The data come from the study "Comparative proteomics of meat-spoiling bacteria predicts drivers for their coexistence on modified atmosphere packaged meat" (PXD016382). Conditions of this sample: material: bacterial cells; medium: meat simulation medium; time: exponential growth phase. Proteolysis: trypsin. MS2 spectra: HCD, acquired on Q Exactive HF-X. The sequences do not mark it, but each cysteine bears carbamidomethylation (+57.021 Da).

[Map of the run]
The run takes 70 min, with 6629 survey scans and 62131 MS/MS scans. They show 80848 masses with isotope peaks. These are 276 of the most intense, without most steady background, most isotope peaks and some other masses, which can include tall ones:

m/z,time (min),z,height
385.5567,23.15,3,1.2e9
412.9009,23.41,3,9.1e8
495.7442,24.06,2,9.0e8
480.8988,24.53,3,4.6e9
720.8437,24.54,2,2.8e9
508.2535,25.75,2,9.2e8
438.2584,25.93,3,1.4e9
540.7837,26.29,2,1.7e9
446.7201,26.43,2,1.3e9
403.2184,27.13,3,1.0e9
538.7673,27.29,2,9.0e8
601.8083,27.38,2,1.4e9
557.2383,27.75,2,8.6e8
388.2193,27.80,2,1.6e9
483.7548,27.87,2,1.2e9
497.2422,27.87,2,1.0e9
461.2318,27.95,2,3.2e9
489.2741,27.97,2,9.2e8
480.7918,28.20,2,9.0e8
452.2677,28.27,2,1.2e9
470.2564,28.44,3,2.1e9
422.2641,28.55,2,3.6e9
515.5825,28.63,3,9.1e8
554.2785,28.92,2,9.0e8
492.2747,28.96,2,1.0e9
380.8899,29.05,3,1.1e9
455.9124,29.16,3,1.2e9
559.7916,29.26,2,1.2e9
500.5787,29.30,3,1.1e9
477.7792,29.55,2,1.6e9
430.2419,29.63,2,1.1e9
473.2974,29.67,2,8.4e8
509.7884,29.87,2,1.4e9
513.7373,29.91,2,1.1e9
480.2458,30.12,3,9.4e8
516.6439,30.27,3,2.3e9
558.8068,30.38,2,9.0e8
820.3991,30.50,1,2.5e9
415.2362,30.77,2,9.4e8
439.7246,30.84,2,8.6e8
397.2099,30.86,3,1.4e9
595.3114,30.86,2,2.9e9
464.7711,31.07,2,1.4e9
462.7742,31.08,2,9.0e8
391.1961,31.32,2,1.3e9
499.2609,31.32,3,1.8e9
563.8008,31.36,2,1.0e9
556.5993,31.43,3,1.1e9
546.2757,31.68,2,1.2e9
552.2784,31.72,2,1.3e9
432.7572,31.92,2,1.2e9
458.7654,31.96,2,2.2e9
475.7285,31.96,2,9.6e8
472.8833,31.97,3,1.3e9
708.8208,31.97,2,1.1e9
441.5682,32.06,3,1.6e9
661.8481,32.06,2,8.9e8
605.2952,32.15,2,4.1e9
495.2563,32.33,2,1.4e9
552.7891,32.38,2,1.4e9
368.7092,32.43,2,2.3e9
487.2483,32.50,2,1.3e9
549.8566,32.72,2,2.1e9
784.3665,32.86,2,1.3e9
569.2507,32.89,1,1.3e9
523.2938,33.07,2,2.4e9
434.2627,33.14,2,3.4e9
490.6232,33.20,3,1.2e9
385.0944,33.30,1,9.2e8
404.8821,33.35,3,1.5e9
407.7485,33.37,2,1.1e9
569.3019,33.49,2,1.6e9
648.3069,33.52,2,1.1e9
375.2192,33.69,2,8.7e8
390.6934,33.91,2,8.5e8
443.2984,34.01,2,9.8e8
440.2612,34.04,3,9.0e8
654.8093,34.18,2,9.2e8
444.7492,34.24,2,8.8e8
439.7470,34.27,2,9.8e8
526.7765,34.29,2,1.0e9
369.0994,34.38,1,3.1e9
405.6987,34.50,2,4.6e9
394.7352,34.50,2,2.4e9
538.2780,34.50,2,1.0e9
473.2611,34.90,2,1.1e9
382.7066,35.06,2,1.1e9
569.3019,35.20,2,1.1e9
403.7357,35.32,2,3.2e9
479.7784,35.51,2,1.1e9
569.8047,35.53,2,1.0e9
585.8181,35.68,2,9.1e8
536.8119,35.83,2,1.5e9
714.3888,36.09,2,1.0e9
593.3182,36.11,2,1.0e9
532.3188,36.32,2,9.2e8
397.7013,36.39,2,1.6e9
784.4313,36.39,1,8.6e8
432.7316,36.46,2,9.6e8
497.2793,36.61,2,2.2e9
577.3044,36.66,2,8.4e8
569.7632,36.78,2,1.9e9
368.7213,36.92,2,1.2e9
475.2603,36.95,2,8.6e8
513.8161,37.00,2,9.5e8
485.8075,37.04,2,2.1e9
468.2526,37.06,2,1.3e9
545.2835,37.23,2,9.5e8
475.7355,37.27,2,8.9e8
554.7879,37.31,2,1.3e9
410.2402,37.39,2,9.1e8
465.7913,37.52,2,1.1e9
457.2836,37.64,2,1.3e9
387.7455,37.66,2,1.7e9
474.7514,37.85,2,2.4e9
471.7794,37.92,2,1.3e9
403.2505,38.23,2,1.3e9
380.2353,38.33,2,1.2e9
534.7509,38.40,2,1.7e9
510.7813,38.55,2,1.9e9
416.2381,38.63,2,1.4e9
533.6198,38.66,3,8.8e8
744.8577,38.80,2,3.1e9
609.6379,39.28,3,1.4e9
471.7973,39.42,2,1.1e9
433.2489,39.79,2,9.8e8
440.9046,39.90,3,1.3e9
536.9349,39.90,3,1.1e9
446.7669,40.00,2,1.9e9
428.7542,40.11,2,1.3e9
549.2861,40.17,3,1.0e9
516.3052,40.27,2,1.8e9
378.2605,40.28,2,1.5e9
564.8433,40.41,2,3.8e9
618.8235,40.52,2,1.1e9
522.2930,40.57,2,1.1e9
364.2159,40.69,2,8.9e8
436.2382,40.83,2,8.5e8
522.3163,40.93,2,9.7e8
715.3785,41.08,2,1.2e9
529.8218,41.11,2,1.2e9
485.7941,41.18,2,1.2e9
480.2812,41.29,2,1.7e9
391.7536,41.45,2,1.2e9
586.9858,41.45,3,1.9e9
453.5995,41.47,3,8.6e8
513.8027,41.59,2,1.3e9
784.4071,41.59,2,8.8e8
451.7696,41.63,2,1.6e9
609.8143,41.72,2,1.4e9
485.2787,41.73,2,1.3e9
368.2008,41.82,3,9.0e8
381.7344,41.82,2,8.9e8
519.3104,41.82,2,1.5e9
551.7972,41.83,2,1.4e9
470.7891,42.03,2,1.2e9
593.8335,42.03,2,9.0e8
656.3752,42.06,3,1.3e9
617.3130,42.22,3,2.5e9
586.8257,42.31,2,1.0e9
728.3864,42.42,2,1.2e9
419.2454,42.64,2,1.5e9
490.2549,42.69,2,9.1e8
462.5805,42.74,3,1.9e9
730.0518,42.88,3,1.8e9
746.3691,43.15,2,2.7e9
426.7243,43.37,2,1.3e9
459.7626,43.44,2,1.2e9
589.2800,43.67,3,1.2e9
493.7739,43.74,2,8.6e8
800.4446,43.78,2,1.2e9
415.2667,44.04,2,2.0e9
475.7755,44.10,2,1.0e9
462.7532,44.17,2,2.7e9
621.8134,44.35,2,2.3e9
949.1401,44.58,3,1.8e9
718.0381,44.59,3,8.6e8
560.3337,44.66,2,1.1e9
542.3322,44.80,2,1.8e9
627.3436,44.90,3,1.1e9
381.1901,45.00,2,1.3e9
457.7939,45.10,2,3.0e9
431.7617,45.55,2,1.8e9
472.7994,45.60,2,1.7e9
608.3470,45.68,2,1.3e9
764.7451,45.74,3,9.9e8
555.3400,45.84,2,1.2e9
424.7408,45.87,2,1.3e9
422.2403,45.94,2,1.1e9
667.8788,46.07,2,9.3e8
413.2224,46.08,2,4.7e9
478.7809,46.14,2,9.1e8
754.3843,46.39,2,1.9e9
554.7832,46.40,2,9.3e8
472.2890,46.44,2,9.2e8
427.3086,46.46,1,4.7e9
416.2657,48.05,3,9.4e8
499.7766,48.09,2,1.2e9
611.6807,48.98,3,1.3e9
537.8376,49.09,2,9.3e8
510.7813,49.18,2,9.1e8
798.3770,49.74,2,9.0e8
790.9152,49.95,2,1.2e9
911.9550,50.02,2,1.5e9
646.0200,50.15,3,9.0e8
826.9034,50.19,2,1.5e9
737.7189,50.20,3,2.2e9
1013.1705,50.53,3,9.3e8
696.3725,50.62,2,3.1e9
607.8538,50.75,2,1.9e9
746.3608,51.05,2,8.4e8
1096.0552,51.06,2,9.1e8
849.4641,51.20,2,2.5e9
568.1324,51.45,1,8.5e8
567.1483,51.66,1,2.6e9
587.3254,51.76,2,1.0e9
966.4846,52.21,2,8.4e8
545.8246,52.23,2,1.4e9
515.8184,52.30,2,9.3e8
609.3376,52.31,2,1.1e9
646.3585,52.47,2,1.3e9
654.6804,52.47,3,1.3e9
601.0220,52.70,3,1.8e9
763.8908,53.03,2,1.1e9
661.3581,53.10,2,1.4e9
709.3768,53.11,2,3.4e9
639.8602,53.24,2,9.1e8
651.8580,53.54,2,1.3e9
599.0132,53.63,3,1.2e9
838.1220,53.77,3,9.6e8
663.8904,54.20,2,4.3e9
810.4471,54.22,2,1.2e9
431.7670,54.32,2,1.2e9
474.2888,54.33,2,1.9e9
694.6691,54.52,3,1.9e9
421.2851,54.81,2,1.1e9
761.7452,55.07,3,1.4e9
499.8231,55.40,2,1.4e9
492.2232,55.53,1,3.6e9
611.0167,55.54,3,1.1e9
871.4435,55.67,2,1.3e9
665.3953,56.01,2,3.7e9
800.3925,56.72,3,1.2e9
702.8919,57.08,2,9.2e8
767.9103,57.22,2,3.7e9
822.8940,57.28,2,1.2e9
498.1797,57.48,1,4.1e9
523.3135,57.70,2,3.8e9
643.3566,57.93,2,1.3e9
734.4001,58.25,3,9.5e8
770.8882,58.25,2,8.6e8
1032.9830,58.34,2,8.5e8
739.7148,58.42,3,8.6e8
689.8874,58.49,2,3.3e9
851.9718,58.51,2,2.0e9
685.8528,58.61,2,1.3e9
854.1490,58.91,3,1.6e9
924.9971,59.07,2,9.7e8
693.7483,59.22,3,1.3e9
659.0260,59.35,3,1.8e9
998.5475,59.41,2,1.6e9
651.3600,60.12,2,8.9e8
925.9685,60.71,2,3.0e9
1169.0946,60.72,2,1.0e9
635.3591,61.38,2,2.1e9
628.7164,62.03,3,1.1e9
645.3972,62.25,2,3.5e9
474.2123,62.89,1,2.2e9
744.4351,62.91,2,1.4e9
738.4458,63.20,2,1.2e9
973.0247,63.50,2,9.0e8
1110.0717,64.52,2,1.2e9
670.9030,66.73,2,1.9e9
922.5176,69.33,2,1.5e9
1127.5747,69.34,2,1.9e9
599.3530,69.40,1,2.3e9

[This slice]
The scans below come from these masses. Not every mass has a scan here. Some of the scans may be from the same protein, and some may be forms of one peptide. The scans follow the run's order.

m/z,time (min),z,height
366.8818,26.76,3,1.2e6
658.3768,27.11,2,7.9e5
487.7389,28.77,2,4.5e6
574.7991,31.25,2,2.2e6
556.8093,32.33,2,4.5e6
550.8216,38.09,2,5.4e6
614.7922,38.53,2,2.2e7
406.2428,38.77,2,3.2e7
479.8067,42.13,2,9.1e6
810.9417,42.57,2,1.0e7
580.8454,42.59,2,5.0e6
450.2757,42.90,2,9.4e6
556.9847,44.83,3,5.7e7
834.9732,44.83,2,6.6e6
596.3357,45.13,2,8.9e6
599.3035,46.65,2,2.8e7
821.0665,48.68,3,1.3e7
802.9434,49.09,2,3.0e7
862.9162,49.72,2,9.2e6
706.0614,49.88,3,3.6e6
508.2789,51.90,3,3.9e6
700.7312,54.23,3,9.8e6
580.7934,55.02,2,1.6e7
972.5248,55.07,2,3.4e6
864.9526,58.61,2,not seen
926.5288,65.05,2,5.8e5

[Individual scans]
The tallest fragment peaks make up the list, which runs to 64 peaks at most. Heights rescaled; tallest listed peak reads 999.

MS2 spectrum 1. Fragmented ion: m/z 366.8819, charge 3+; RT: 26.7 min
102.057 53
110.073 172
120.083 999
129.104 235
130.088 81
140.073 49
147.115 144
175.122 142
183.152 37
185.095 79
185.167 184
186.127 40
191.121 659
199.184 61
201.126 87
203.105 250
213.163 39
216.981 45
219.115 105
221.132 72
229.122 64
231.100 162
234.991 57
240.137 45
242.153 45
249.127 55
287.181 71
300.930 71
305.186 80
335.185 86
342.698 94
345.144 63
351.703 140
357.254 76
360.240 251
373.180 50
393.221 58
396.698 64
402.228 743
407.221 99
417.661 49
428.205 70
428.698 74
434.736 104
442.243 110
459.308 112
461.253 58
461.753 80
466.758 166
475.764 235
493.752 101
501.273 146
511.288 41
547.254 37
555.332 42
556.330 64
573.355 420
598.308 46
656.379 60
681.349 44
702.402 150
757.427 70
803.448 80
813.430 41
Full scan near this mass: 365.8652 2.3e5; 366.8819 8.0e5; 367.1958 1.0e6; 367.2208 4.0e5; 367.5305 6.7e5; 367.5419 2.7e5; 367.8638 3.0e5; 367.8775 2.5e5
Top candidate: IVETTIHSAK (confidence 90%)
From: DNA alkylation repair protein (RAK27_04515, A0AAW9K033)
Assignments: 102.057 Imm-E | 110.073 Imm-H | 129.104 y1-H2O | 130.088 y1-NH3 | 147.115 y1 | 185.167 a2 | 201.126 y2-NH3 | 213.163 b2 | 287.181 y3-H2O | 305.186 y3 | 434.736 y8-H2O²⁺ | 442.243 y4 | 555.332 y5 | 656.379 y6 | 757.427 y7

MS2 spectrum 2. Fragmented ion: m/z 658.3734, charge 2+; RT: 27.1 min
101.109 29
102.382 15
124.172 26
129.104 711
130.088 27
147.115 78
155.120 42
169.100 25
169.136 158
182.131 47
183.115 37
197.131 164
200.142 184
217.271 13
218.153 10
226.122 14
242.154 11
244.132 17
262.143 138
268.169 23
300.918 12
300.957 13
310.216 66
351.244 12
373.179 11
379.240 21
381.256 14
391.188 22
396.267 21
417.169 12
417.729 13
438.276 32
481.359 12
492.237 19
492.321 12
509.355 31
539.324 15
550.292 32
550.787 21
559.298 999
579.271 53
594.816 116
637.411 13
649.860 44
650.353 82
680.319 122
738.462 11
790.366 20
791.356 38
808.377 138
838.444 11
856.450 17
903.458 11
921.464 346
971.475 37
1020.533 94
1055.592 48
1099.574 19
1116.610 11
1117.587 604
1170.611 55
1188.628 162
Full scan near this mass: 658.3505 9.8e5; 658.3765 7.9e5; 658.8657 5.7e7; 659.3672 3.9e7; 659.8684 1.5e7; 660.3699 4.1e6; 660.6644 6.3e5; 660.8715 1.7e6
Top candidate: unidentified

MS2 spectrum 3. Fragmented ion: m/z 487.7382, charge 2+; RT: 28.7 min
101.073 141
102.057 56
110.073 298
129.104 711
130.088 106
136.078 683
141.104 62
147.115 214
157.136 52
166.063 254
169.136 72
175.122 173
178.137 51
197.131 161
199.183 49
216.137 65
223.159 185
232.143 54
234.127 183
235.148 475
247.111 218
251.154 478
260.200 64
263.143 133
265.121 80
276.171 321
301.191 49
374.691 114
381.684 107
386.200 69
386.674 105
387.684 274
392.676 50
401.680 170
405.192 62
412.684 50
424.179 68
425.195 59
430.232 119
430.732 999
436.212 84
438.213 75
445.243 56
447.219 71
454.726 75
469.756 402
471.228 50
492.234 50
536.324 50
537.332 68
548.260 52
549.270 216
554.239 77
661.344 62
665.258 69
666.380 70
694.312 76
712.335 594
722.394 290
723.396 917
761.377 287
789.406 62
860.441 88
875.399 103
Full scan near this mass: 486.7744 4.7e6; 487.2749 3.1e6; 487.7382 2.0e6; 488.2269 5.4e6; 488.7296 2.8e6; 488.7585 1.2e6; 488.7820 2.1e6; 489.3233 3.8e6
Top candidate: VYYGTDTR (confidence 99%)
From: Acyltransferase family protein (RAK27_05825, A0AAW9K1D4)
Assignments: 136.078 Imm-Y | 175.122 y1 | 235.148 a2 | 263.143 b2 | 276.171 y2 | 549.270 y5 | 712.335 y6 | 875.399 y7

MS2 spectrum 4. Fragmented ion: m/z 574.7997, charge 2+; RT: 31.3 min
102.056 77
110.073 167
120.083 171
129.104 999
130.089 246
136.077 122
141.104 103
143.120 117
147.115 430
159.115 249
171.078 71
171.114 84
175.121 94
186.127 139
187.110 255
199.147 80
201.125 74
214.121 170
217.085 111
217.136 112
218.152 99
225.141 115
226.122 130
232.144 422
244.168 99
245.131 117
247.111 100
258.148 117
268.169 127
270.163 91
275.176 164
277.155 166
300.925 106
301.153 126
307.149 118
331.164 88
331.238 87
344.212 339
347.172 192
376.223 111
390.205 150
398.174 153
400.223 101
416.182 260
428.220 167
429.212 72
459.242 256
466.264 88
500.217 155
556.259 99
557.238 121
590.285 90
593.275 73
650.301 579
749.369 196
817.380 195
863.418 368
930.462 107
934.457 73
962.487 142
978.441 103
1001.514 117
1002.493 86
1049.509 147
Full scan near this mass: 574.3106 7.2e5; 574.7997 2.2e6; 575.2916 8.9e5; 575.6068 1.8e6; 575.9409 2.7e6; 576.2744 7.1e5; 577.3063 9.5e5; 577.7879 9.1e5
Top candidate: VSVNVGNTACK (confidence 99%)
From: DNA alkylation repair protein (RAK27_04515, A0AAW9K033)
Assignments: 129.104 y1-H2O | 130.089 y1-NH3 | 147.115 y1 | 159.115 a2 | 187.110 b2 | 268.169 b3-H2O | 301.153 internal SVN | 307.149 y2 | 400.223 b4 | 593.275 y5 | 650.301 y6 | 749.369 y7 | 863.418 y8 | 962.487 y9 | 1002.493 b10 | 1049.509 y10

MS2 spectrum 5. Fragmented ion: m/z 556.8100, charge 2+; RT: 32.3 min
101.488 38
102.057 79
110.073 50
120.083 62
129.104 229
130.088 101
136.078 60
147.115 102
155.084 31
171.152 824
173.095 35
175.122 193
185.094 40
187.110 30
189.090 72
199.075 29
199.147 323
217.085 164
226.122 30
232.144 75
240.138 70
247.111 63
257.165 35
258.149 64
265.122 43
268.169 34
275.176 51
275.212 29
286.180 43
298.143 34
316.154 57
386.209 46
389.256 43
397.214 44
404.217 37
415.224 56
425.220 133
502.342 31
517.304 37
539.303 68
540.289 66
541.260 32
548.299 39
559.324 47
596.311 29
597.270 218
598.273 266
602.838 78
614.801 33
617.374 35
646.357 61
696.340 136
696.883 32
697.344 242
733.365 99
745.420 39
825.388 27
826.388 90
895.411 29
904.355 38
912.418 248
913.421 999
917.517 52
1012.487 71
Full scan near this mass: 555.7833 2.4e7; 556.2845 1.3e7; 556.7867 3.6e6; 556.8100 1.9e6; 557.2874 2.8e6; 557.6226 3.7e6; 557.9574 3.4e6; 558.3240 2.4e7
Top candidate: [-17.0265]-QKQDLIEQK (confidence 90%)
From: Acyltransferase family protein (RAK27_05825, A0AAW9K1D4)
Assignments: 102.057 Imm-E | 129.104 y1-H2O | 130.088 y1-NH3 | 147.115 y1 | 240.138 b2 | 257.165 y2-H2O | 258.149 y2-NH3 | 275.176 y2 | 386.209 y3-H2O | 404.217 y3 | 517.304 y4 | 548.299 parent-NH3²⁺ | 596.311 b5 | 745.420 y6

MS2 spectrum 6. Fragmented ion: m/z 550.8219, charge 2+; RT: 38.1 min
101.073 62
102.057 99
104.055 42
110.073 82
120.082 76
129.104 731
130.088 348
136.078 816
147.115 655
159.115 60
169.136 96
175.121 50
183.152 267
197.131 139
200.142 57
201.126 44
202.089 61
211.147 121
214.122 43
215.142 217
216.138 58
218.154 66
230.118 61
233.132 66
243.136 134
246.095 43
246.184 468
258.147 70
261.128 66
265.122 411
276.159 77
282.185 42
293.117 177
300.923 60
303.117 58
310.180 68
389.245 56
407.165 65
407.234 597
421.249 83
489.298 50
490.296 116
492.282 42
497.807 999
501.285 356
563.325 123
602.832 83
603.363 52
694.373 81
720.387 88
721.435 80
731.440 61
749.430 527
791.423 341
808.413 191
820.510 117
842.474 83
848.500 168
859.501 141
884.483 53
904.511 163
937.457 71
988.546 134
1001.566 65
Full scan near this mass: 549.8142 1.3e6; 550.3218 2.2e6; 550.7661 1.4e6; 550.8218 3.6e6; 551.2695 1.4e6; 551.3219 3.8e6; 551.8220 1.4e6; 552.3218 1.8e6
Top candidate: VPIATETIEK (confidence 99%)
From: DNA alkylation repair protein (RAK27_04515, A0AAW9K033)
Assignments: 102.057 Imm-E | 129.104 y1-H2O | 130.088 y1-NH3 | 147.115 y1 | 169.136 a2 | 197.131 b2 | 258.147 y2-H2O | 276.159 y2 | 282.185 internal PIA | 389.245 y3 | 490.296 y4 | 492.282 y9-H2O²⁺ | 501.285 y9²⁺ | 720.387 y6 | 791.423 y7 | 904.511 y8 | 1001.566 y9
Likely co-fragmented peptide: YENMGVPYK (2+), giving 293.117 b2 | 310.180 y2 | 407.234 y3 | 563.325 y5 | 694.373 y6 | 808.413 y7 | 937.457 y8

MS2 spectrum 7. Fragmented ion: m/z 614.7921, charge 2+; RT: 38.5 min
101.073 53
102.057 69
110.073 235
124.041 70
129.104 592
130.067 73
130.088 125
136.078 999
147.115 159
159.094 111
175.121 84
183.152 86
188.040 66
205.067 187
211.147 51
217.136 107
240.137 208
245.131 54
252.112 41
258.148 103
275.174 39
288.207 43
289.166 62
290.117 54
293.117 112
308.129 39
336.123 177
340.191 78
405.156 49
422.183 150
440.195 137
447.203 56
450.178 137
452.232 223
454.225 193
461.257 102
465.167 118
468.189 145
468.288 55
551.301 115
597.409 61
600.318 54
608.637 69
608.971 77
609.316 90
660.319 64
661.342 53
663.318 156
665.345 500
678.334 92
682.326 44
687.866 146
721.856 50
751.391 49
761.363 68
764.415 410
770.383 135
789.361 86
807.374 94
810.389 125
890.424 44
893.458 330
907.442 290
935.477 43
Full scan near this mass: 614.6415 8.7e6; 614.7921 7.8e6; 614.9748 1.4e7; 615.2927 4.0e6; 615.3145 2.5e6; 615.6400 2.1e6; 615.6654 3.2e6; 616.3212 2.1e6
Top candidate: DGYEVNVYNR (confidence 99%)
From: NAD(P)-dependent oxidoreductase (RAK27_07420, A0AAW9K541)
Assignments: 102.057 Imm-E | 136.078 Imm-Y | 175.121 y1 | 289.166 y2 | 308.129 a3 | 336.123 b3 | 452.232 y3 | 465.167 b4 | 551.301 y4 | 665.345 y5 | 764.415 y6 | 893.458 y7

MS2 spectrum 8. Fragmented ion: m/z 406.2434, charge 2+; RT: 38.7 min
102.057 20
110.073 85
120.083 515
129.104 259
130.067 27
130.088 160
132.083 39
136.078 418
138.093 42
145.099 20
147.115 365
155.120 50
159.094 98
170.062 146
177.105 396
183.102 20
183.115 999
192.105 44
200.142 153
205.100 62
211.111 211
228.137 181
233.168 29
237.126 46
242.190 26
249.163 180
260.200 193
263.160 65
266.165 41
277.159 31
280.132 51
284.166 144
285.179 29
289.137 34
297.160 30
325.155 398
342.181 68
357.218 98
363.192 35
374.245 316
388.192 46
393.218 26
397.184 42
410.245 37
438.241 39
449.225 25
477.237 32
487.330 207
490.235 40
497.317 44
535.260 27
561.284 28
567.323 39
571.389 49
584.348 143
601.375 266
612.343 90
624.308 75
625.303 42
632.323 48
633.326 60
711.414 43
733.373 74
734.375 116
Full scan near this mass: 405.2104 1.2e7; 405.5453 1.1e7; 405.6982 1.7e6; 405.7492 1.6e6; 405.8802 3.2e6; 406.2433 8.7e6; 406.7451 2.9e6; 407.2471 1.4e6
Top candidate: unassigned

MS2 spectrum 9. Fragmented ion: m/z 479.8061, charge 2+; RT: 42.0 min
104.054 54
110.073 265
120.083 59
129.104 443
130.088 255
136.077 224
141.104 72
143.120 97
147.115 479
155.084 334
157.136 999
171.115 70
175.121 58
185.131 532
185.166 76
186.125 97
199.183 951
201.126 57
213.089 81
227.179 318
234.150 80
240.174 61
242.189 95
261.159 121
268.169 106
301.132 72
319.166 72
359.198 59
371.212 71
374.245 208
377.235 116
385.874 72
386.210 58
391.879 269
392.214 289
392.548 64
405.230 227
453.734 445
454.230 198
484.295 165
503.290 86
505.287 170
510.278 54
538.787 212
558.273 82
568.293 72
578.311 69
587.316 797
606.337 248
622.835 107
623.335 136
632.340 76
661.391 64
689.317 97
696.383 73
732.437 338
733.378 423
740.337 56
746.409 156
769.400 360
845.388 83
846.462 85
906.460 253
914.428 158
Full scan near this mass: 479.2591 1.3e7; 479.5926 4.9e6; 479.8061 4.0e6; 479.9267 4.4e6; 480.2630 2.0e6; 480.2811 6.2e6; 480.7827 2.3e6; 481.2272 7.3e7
Top candidate: ILSGITLNK (confidence 55%); other (confidence 45%)
Assignments: 129.104 y1-H2O | 130.088 y1-NH3 | 147.115 y1 | 199.183 a2 | 227.179 b2 | 261.159 y2 | 359.198 internal SGIT | 374.245 y3 | 732.437 y7

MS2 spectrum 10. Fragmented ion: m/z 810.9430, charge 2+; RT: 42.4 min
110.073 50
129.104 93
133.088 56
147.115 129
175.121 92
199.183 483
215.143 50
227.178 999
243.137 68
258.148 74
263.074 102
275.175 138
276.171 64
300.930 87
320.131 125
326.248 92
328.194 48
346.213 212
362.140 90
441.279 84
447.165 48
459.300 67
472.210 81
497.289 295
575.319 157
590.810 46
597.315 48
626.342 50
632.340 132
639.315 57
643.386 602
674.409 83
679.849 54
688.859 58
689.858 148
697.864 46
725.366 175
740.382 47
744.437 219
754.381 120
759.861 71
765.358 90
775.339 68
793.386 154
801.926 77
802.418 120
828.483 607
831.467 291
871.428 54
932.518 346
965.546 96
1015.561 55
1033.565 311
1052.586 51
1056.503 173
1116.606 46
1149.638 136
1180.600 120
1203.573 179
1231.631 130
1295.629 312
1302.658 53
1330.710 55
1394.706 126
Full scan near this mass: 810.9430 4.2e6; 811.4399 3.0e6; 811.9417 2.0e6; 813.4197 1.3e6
Top candidate: ILVDM[+15.9949]TTSTPSLAQK (confidence 99%)
From: NAD(P)-dependent oxidoreductase (RAK27_07420, A0AAW9K541)
Assignments: 129.104 y1-H2O | 147.115 y1 | 199.183 a2 | 227.178 b2 | 258.148 y2-NH3 | 263.074 internal DM[+15.9949] | 275.175 y2 | 326.248 b3 | 328.194 internal LVD | 346.213 y3 | 362.140 internal VDM[+15.9949] | 441.279 b4 | 459.300 y4 | 590.810 y11²⁺ | 639.315 y12-H2O²⁺ | 643.386 y6 | 744.437 y7 | 831.467 y8 | 932.518 y9 | 1015.561 y10-H2O | 1033.565 y10 | 1116.606 y11-CH4SO | 1180.600 y11 | 1231.631 y12-CH4SO | 1295.629 y12 | 1330.710 y13-CH4SO | 1394.706 y13
Likely co-fragmented peptide: TAM[+15.9949]VFGQMNEPPGAR (2+), giving 175.121 y1 | 320.131 b3 | 497.289 y5 | 740.382 y7 | 1056.503 y10 | 1203.573 y11

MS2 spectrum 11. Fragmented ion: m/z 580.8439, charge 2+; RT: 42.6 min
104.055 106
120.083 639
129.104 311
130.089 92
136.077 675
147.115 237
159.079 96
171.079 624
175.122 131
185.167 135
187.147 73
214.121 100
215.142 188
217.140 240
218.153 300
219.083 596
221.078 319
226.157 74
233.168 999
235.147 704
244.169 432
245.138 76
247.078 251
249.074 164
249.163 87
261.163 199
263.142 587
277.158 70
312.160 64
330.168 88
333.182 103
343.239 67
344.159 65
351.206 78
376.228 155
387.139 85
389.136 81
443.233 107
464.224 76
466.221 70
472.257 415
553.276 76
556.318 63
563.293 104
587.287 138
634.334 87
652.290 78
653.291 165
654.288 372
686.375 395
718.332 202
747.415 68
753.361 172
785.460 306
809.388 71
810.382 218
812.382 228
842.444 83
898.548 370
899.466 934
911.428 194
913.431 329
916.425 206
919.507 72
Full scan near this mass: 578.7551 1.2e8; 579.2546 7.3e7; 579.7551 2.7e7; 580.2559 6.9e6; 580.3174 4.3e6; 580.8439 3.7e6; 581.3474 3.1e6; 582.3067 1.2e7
Top candidate: VYLVNTQVPK (confidence 99%)
From: Acyltransferase family protein (RAK27_05825, A0AAW9K1D4)
Assignments: 129.104 y1-H2O | 130.089 y1-NH3 | 136.077 Imm-Y | 147.115 y1 | 226.157 y2-H2O | 235.147 a2 | 244.169 y2 | 263.142 b2 | 343.239 y3 | 344.159 internal NTQ | 376.228 b3 | 443.233 internal VNTQ | 785.460 y7 | 898.548 y8

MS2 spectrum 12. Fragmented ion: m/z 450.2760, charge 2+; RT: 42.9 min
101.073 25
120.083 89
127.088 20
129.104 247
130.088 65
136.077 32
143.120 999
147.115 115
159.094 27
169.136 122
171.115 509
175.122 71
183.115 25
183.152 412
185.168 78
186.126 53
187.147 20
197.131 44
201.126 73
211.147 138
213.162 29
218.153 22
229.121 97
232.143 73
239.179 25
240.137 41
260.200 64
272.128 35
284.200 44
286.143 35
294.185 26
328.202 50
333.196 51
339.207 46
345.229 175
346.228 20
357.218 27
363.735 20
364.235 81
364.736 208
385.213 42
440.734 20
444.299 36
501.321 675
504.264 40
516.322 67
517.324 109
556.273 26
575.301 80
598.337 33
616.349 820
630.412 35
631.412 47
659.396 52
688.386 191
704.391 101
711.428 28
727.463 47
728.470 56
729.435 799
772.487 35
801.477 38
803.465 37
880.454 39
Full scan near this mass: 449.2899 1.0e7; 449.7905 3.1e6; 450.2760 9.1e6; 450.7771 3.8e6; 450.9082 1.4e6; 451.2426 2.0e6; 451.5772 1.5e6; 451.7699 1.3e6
Top candidate: AVIDGVIGR (confidence 99%)
From: Acyltransferase family protein (RAK27_05825, A0AAW9K1D4)
Assignments: 143.120 a2 | 171.115 b2 | 175.122 y1 | 185.168 internal VI-CO | 201.126 internal ID-CO | 213.162 internal VI | 229.121 internal ID | 232.143 y2 | 272.128 internal DGV | 284.200 b3 | 286.143 internal IDG | 328.202 y3-NH3 | 345.229 y3 | 385.213 internal VIDG | 444.299 y4 | 501.321 y5 | 598.337 y6-H2O | 616.349 y6 | 711.428 y7-H2O | 729.435 y7

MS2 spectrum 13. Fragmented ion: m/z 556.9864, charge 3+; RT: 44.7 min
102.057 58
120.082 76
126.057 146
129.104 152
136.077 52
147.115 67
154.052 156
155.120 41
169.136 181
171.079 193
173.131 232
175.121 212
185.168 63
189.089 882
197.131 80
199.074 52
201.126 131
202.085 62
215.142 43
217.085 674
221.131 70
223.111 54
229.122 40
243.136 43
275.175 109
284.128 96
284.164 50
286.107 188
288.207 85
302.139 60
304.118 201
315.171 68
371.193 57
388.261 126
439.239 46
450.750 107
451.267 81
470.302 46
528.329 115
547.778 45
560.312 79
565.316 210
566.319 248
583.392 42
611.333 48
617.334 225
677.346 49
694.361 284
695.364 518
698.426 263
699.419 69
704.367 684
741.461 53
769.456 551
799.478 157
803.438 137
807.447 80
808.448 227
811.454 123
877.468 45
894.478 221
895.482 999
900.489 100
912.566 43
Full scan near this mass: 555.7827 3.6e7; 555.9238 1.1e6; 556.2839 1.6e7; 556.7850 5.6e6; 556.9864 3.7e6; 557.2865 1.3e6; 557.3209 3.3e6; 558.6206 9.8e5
Top candidate: KIEVLDAPVSGGDLGAK (confidence 99%)
From: NAD(P)-dependent oxidoreductase (RAK27_07420, A0AAW9K541)
Assignments: 102.057 Imm-E | 129.104 y1-H2O | 147.115 y1 | 201.126 y2-NH3 | 202.085 internal SGG | 275.175 y3 | 284.128 internal DAP | 284.164 internal PVS | 388.261 y4 | 450.750 y10²⁺ | 470.302 b4 | 560.312 y6 | 583.392 b5 | 617.334 y7 | 704.367 y8 | 741.461 a7 | 769.456 b7 | 803.438 y9 | 900.489 y10

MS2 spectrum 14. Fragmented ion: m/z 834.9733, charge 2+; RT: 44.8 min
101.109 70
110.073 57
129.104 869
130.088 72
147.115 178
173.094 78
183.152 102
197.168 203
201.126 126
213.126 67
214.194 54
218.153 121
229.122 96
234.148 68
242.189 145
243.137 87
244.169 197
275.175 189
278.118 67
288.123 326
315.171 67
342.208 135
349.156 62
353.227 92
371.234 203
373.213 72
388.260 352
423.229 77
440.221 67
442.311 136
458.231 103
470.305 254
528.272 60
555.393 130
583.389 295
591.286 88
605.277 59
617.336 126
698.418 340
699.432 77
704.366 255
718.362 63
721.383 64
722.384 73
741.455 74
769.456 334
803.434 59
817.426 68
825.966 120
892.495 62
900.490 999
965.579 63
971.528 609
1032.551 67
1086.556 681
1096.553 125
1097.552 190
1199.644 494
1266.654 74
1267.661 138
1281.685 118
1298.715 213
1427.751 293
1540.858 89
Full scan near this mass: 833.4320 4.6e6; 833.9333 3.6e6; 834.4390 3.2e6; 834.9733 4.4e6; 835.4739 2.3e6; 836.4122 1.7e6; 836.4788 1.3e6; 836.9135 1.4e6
The same neutral mass as scan 13, in a different charge state and at about the same time. The peaks in common include scan 13's b7, y1, y3, y4, y7, y8, y9 and y10.
Top candidate: KIEVLDAPVSGGDLGAK (confidence 99%)
From: NAD(P)-dependent oxidoreductase (RAK27_07420, A0AAW9K541)
Assignments: 101.109 a1 | 129.104 y1-H2O | 130.088 y1-NH3 | 147.115 y1 | 201.126 y2-NH3 | 214.194 a2 | 218.153 y2 | 229.122 internal EV | 242.189 b2 | 243.137 internal IE | 275.175 y3 | 342.208 internal IEV | 371.234 b3 | 388.260 y4 | 442.311 a4 | 470.305 b4 | 555.393 a5 | 583.389 b5 | 617.336 y7 | 698.418 b6 | 704.366 y8 | 741.455 a7 | 769.456 b7 | 803.434 y9 | 825.966 parent-H2O²⁺ | 900.490 y10 | 965.579 b9 | 971.528 y11 | 1086.556 y12 | 1199.644 y13 | 1281.685 b13 | 1298.715 y14 | 1427.751 y15

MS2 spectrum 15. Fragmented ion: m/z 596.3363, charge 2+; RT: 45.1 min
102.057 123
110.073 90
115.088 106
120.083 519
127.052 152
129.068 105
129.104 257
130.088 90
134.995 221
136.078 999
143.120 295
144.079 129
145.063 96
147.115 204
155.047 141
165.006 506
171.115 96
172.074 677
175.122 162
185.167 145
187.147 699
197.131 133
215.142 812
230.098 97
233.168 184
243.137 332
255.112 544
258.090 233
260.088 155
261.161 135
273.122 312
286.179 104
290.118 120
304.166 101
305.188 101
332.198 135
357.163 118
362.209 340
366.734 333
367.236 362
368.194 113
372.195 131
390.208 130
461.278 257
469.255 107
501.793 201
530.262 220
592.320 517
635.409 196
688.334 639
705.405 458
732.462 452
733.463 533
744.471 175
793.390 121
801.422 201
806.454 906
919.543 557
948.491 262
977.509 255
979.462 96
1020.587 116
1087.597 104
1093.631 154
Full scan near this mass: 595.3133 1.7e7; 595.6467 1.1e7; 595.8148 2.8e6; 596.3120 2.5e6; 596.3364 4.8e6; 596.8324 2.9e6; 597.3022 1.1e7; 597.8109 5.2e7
Top candidate: NGTLTIMVGGTK (confidence 90%)
From: NAD(P)-dependent oxidoreductase (RAK27_07420, A0AAW9K541)
Assignments: 129.104 y1-H2O | 130.088 y1-NH3 | 144.079 a2 | 147.115 y1 | 155.047 b2-NH3 | 172.074 b2 | 255.112 b3-H2O | 273.122 b3 | 305.188 y3 | 362.209 y4 | 368.194 b4-H2O | 461.278 y5 | 501.793 y10-H2O²⁺ | 592.320 y6 | 705.405 y7 | 806.454 y8 | 919.543 y9 | 1020.587 y10

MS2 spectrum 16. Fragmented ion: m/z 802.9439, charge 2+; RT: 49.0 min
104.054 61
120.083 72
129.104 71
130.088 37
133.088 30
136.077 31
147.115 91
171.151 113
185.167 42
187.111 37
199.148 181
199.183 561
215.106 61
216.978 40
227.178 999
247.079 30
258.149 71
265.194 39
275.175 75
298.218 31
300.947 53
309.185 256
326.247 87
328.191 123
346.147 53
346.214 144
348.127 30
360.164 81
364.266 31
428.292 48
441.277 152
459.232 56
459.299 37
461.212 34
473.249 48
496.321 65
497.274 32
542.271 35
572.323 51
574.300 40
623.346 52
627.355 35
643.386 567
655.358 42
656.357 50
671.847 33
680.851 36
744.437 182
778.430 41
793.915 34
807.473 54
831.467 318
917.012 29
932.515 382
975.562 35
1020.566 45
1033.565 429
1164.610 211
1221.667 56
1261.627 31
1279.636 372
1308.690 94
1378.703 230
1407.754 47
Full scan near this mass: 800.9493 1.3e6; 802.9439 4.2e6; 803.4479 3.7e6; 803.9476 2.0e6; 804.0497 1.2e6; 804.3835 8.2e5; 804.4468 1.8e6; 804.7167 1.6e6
Against scan 10, this peptide measures about 16.00 Da lighter. Recurring here: scan 10's y2, y3, y4, y6, y7, y8, y9 and y10. Shifted by that mass: that scan's y11 to 1164.610, y12 to 1279.636, y13 to 1378.703.
Top candidate: ILVDMTTSTPSLAQK (confidence 99%)
From: NAD(P)-dependent oxidoreductase (RAK27_07420, A0AAW9K541)
Assignments: 104.054 Imm-M | 129.104 y1-H2O | 130.088 y1-NH3 | 147.115 y1 | 187.111 internal VD-CO | 199.183 a2 | 215.106 internal VD | 227.178 b2 | 247.079 internal DM | 258.149 y2-NH3 | 275.175 y2 | 326.247 b3 | 328.191 internal LVD | 346.147 internal VDM | 346.214 y3 | 348.127 internal DMT | 441.277 b4 | 459.232 internal LVDM | 459.299 y4 | 572.323 b5 | 574.300 y11-NH3²⁺ | 643.386 y6 | 655.358 b6-H2O | 680.851 y13-H2O²⁺ | 744.437 y7 | 831.467 y8 | 932.515 y9 | 1033.565 y10 | 1164.610 y11 | 1261.627 y12-H2O | 1279.636 y12 | 1378.703 y13

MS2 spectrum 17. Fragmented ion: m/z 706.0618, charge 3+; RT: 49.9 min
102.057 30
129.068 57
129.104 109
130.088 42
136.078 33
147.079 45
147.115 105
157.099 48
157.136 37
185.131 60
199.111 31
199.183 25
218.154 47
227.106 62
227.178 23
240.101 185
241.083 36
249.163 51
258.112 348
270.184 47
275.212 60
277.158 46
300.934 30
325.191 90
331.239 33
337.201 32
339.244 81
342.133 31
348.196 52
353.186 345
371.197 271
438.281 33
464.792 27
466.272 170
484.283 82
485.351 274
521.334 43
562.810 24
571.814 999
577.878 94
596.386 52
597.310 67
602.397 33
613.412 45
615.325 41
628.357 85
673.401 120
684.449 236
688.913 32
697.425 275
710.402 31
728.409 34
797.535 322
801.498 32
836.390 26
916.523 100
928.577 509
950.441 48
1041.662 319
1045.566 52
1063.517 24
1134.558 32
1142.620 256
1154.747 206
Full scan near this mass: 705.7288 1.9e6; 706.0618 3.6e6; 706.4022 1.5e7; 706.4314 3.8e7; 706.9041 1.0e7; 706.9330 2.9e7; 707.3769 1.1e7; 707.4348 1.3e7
Top candidate: IALAEAEKM[+15.9949]DIQLPGTSLAK via the M+1 peak (confidence 70%); other (confidence 30%)
From: NAD(P)-dependent oxidoreductase (RAK27_07420, A0AAW9K541), if the peptide is right
Assignments: 102.057 Imm-E | 129.104 y1-H2O | 130.088 y1-NH3 | 147.115 y1 | 157.136 a2 | 185.131 b2 | 218.154 y2 | 331.239 y3 | 337.201 y7²⁺ | 673.401 y7

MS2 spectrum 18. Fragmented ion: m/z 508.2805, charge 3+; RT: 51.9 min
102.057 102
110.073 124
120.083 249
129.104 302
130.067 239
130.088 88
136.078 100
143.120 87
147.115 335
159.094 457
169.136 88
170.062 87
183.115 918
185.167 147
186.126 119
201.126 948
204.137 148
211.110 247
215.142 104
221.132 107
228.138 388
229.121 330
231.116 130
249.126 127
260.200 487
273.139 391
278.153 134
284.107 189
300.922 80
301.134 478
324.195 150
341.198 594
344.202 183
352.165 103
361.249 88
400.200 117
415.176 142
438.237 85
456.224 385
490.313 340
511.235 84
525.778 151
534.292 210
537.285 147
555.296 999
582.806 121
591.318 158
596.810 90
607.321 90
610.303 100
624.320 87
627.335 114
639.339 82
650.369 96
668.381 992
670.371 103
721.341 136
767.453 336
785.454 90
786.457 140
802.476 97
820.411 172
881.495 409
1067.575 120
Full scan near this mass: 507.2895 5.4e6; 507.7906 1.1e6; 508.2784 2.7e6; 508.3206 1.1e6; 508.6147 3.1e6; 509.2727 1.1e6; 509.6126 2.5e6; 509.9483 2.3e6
Top candidate: EVLNWNVIVDHGK (confidence 99%)
From: Acyltransferase family protein (RAK27_05825, A0AAW9K1D4)
Assignments: 102.057 a1 | 110.073 Imm-H | 129.104 y1-H2O | 130.088 y1-NH3 | 147.115 y1 | 159.094 Imm-W | 186.126 y2-H2O | 201.126 a2 | 204.137 y2 | 211.110 b2-H2O | 228.138 internal LN | 229.121 b2 | 273.139 internal NW-CO | 278.153 y5²⁺ | 301.134 internal NW | 324.195 b3-H2O | 341.198 y3 | 352.165 internal VDH | 400.200 internal WNV | 415.176 internal NWN | 438.237 b4-H2O | 456.224 y4 | 525.778 y9-NH3²⁺ | 534.292 y9²⁺ | 537.285 y5-H2O | 555.296 y5 | 582.806 y10-NH3²⁺ | 591.318 y10²⁺ | 624.320 b5-H2O | 639.339 y11-NH3²⁺ | 650.369 y6-H2O | 668.381 y6 | 767.453 y7 | 881.495 y8 | 1067.575 y9

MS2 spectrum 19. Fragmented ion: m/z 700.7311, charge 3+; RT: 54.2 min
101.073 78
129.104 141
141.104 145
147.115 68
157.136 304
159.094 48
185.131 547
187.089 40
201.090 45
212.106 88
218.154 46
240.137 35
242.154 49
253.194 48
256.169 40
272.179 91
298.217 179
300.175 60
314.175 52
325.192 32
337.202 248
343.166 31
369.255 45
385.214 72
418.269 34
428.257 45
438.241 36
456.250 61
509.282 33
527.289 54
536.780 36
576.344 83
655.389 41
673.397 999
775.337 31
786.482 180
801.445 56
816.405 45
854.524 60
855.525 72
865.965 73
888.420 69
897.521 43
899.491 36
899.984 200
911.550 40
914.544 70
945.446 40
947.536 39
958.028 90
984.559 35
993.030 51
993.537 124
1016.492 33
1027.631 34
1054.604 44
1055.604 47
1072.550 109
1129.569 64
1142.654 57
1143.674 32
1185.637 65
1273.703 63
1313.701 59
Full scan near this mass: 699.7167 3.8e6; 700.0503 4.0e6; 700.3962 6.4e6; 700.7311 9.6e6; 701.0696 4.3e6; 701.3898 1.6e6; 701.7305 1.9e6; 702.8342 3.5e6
Top candidate: IALAEAEKMDIQLPGTSLAK via the M+1 peak (confidence 99%)
From: NAD(P)-dependent oxidoreductase (RAK27_07420, A0AAW9K541)
Assignments: 101.073 Imm-Q | 129.104 y1-H2O | 147.115 y1 | 157.136 a2 | 185.131 b2 | 201.090 internal AE | 218.154 y2 | 242.154 internal IQ | 256.169 internal ALA | 298.217 b3 | 314.175 internal LAE | 337.202 y7²⁺ | 343.166 internal PGTS | 369.255 b4 | 385.214 internal ALAE | 418.269 y4 | 456.250 internal PGTSL | 527.289 internal PGTSLA | 536.780 b10²⁺ | 576.344 y6 | 655.389 y7-H2O | 673.397 y7 | 786.482 y8 | 801.445 y15²⁺ | 865.965 y16²⁺ | 897.521 y9-NH3 | 914.544 y9 | 958.028 y18²⁺ | 993.537 y19²⁺ | 1027.631 y10 | 1072.550 b10 | 1142.654 y11 | 1185.637 b11 | 1273.703 y12 | 1313.701 b12

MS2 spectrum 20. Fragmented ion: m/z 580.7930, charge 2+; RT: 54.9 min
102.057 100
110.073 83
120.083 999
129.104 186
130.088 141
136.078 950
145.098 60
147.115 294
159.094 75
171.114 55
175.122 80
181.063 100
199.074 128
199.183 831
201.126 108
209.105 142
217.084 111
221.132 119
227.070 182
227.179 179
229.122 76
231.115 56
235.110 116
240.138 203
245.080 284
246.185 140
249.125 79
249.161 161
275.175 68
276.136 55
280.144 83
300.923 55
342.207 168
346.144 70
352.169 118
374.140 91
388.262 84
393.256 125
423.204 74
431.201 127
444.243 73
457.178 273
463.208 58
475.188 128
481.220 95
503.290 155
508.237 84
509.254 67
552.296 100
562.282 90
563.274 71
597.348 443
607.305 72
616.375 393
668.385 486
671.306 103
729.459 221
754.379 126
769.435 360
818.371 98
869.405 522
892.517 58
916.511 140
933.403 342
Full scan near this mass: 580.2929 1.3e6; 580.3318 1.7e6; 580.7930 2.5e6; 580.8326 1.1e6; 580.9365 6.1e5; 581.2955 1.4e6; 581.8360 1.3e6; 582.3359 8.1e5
Top candidate: EDFTAGFFVK (confidence 99%)
From: NAD(P)-dependent oxidoreductase (RAK27_07420, A0AAW9K541)
Assignments: 102.057 a1 | 120.083 Imm-F | 129.104 y1-H2O | 130.088 y1-NH3 | 147.115 y1 | 217.084 a2 | 227.070 b2-H2O | 245.080 b2 | 246.185 y2 | 276.136 internal AGF | 352.169 internal GFF | 374.140 b3-H2O | 393.256 y3 | 475.188 b4-H2O | 597.348 y5 | 668.385 y6 | 769.435 y7 | 916.511 y8

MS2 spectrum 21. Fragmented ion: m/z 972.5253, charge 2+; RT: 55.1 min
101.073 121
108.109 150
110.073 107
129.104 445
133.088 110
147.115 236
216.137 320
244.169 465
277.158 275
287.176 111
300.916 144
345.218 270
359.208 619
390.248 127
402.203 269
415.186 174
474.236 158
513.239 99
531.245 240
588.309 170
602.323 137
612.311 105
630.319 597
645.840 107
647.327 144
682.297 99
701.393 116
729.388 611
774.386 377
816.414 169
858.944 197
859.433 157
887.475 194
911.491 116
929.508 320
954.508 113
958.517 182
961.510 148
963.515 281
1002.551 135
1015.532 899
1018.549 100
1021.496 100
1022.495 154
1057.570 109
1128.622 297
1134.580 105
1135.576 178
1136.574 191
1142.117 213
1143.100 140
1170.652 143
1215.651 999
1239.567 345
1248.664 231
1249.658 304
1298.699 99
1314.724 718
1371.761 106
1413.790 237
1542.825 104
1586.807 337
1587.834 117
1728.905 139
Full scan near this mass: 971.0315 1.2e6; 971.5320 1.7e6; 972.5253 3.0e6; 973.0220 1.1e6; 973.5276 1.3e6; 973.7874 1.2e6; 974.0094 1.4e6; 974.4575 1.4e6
Top candidate: SKADEVVSLGAIWQDTPK (confidence 99%)
From: NAD(P)-dependent oxidoreductase (RAK27_07420, A0AAW9K541)
Assignments: 101.073 Imm-Q | 129.104 y1-H2O | 147.115 y1 | 216.137 b2 | 244.169 y2 | 287.176 b3 | 345.218 y3 | 402.203 b4 | 415.186 internal ADEV | 513.239 b5-H2O | 531.245 b5 | 588.309 y5 | 602.323 a6 | 612.311 b6-H2O | 630.319 b6 | 701.393 a7 | 729.388 b7 | 774.386 y6 | 816.414 b8 | 887.475 y7 | 911.491 b9-H2O | 929.508 b9 | 958.517 y8 | 963.515 parent-H2O²⁺ | 1015.532 y9 | 1057.570 b11 | 1128.622 y10 | 1170.652 b12 | 1215.651 y11 | 1314.724 y12 | 1413.790 y13 | 1542.825 y14 | 1728.905 y16

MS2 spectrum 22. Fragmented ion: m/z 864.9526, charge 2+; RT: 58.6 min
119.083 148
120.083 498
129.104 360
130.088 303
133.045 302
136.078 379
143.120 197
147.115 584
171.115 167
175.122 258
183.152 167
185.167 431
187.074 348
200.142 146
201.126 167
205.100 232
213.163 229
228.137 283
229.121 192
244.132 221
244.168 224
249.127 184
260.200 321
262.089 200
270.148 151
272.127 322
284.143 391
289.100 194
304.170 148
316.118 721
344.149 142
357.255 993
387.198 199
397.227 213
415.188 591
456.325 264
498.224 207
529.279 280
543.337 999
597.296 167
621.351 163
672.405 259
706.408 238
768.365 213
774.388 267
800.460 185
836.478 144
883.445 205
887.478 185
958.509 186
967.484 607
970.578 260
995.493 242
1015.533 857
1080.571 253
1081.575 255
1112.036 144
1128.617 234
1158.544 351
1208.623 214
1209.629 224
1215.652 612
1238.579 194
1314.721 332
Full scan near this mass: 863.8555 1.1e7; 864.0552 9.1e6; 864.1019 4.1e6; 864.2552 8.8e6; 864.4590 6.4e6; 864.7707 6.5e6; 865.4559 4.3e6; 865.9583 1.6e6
Compared with scan 21, this peptide measures about 215.15 Da lighter. Recurring here: that scan's y2, y6, y7, y8, y9, y10, y11 and y12.
Top candidate: ADEVVSLGAIWQDTPK (confidence 99%)
From: NAD(P)-dependent oxidoreductase (RAK27_07420, A0AAW9K541)
Assignments: 129.104 y1-H2O | 130.088 y1-NH3 | 147.115 y1 | 187.074 b2 | 244.168 y2 | 316.118 b3 | 344.149 internal DEV | 415.188 b4 | 774.388 y6 | 887.478 y7 | 958.509 y8 | 1015.533 y9 | 1128.617 y10 | 1215.652 y11 | 1314.721 y12

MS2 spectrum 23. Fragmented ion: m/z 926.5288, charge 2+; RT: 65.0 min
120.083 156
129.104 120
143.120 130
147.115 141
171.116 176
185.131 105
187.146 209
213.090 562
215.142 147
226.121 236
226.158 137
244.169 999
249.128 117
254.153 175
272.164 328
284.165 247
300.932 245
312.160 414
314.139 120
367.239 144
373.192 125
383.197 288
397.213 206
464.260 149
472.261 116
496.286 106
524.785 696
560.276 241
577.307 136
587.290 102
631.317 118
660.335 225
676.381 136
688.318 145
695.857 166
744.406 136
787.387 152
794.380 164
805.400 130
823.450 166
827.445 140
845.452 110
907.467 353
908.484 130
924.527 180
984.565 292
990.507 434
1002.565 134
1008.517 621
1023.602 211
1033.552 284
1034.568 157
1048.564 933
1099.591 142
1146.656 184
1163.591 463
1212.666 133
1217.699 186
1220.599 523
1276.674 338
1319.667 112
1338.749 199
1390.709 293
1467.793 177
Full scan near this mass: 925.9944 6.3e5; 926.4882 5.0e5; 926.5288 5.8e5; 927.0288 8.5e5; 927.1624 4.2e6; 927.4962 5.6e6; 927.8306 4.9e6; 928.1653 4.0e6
Top candidate: AVTIESDIVFTIVGYPK (confidence 90%)
From: NAD(P)-dependent oxidoreductase (RAK27_07420, A0AAW9K541)
Assignments: 120.083 Imm-F | 129.104 y1-H2O | 143.120 a2 | 147.115 y1 | 171.116 b2 | 226.158 y2-H2O | 244.169 y2 | 254.153 b3-H2O | 272.164 b3 | 367.239 b4-H2O | 464.260 y4 | 496.286 b5-H2O | 924.527 y8 | 1023.602 y9 | 1338.749 y12 | 1467.793 y13
Likely co-fragmented peptide: YPLADYALTPDVAIIDPQFVM[+15.9949]SVPK (3+), giving 560.276 b5 | 577.307 y5 | 676.381 y6 | 794.380 b7 | 823.450 y7 | 907.467 b8 | 1008.517 b9 | 1048.564 y9 | 1163.591 y10 | 1220.599 b11 | 1276.674 y11 | 1319.667 b12 | 1390.709 b13

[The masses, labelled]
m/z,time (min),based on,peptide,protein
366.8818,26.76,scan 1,IVETTIHSAK,DNA alkylation repair protein (A0AAW9K033)
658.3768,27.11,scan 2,unlabelled,-
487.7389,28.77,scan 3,VYYGTDTR,Acyltransferase family protein (A0AAW9K1D4)
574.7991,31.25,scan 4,VSVNVGNTACK,DNA alkylation repair protein (A0AAW9K033)
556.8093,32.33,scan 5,[-17.0265]-QKQDLIEQK,Acyltransferase family protein (A0AAW9K1D4)
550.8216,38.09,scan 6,VPIATETIEK,DNA alkylation repair protein (A0AAW9K033)
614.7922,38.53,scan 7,DGYEVNVYNR,NAD(P)-dependent oxidoreductase (A0AAW9K541)
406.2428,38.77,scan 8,unlabelled,-
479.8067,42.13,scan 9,ILSGITLNK (uncertain),-
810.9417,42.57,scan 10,ILVDM[+15.9949]TTSTPSLAQK,NAD(P)-dependent oxidoreductase (A0AAW9K541)
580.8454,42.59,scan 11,VYLVNTQVPK,Acyltransferase family protein (A0AAW9K1D4)
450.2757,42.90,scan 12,AVIDGVIGR,Acyltransferase family protein (A0AAW9K1D4)
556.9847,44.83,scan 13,KIEVLDAPVSGGDLGAK,NAD(P)-dependent oxidoreductase (A0AAW9K541)
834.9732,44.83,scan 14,KIEVLDAPVSGGDLGAK,NAD(P)-dependent oxidoreductase (A0AAW9K541)
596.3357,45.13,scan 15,NGTLTIMVGGTK,NAD(P)-dependent oxidoreductase (A0AAW9K541)
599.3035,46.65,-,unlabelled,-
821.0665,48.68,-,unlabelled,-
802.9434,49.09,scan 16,ILVDMTTSTPSLAQK,NAD(P)-dependent oxidoreductase (A0AAW9K541)
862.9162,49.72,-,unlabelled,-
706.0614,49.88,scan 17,IALAEAEKM[+15.9949]DIQLPGTSLAK via the M+1 peak (uncertain),"NAD(P)-dependent oxidoreductase (A0AAW9K541), if the peptide is right"
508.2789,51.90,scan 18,EVLNWNVIVDHGK,Acyltransferase family protein (A0AAW9K1D4)
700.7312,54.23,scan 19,IALAEAEKMDIQLPGTSLAK via the M+1 peak,NAD(P)-dependent oxidoreductase (A0AAW9K541)
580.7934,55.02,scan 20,EDFTAGFFVK,NAD(P)-dependent oxidoreductase (A0AAW9K541)
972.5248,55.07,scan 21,SKADEVVSLGAIWQDTPK,NAD(P)-dependent oxidoreductase (A0AAW9K541)
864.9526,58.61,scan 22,ADEVVSLGAIWQDTPK,NAD(P)-dependent oxidoreductase (A0AAW9K541)
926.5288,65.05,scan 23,AVTIESDIVFTIVGYPK,NAD(P)-dependent oxidoreductase (A0AAW9K541)

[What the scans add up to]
- Scans 1, 4 and 6: 3 peptides of DNA alkylation repair protein (RAK27_04515, A0AAW9K033). These scans cover residues 156-165 and 200-220 of its 236 residues.
- Scans 3, 5, 11, 12 and 18: 5 peptides of Acyltransferase family protein (RAK27_05825, A0AAW9K1D4). These scans cover residues 202-209, 365-377, 436-444, 495-503 and 553-562 of its 624 residues.
- Scans 7, 10, 13, 14, 15, 16, 19, 20, 21, 22 and 23: 9 peptides of NAD(P)-dependent oxidoreductase (RAK27_07420, A0AAW9K541). These scans cover residues 25-34, 37-71, 92-106, 115-143, 228-237 and 245-264 of its 297 residues. Scan 17 may belong here too.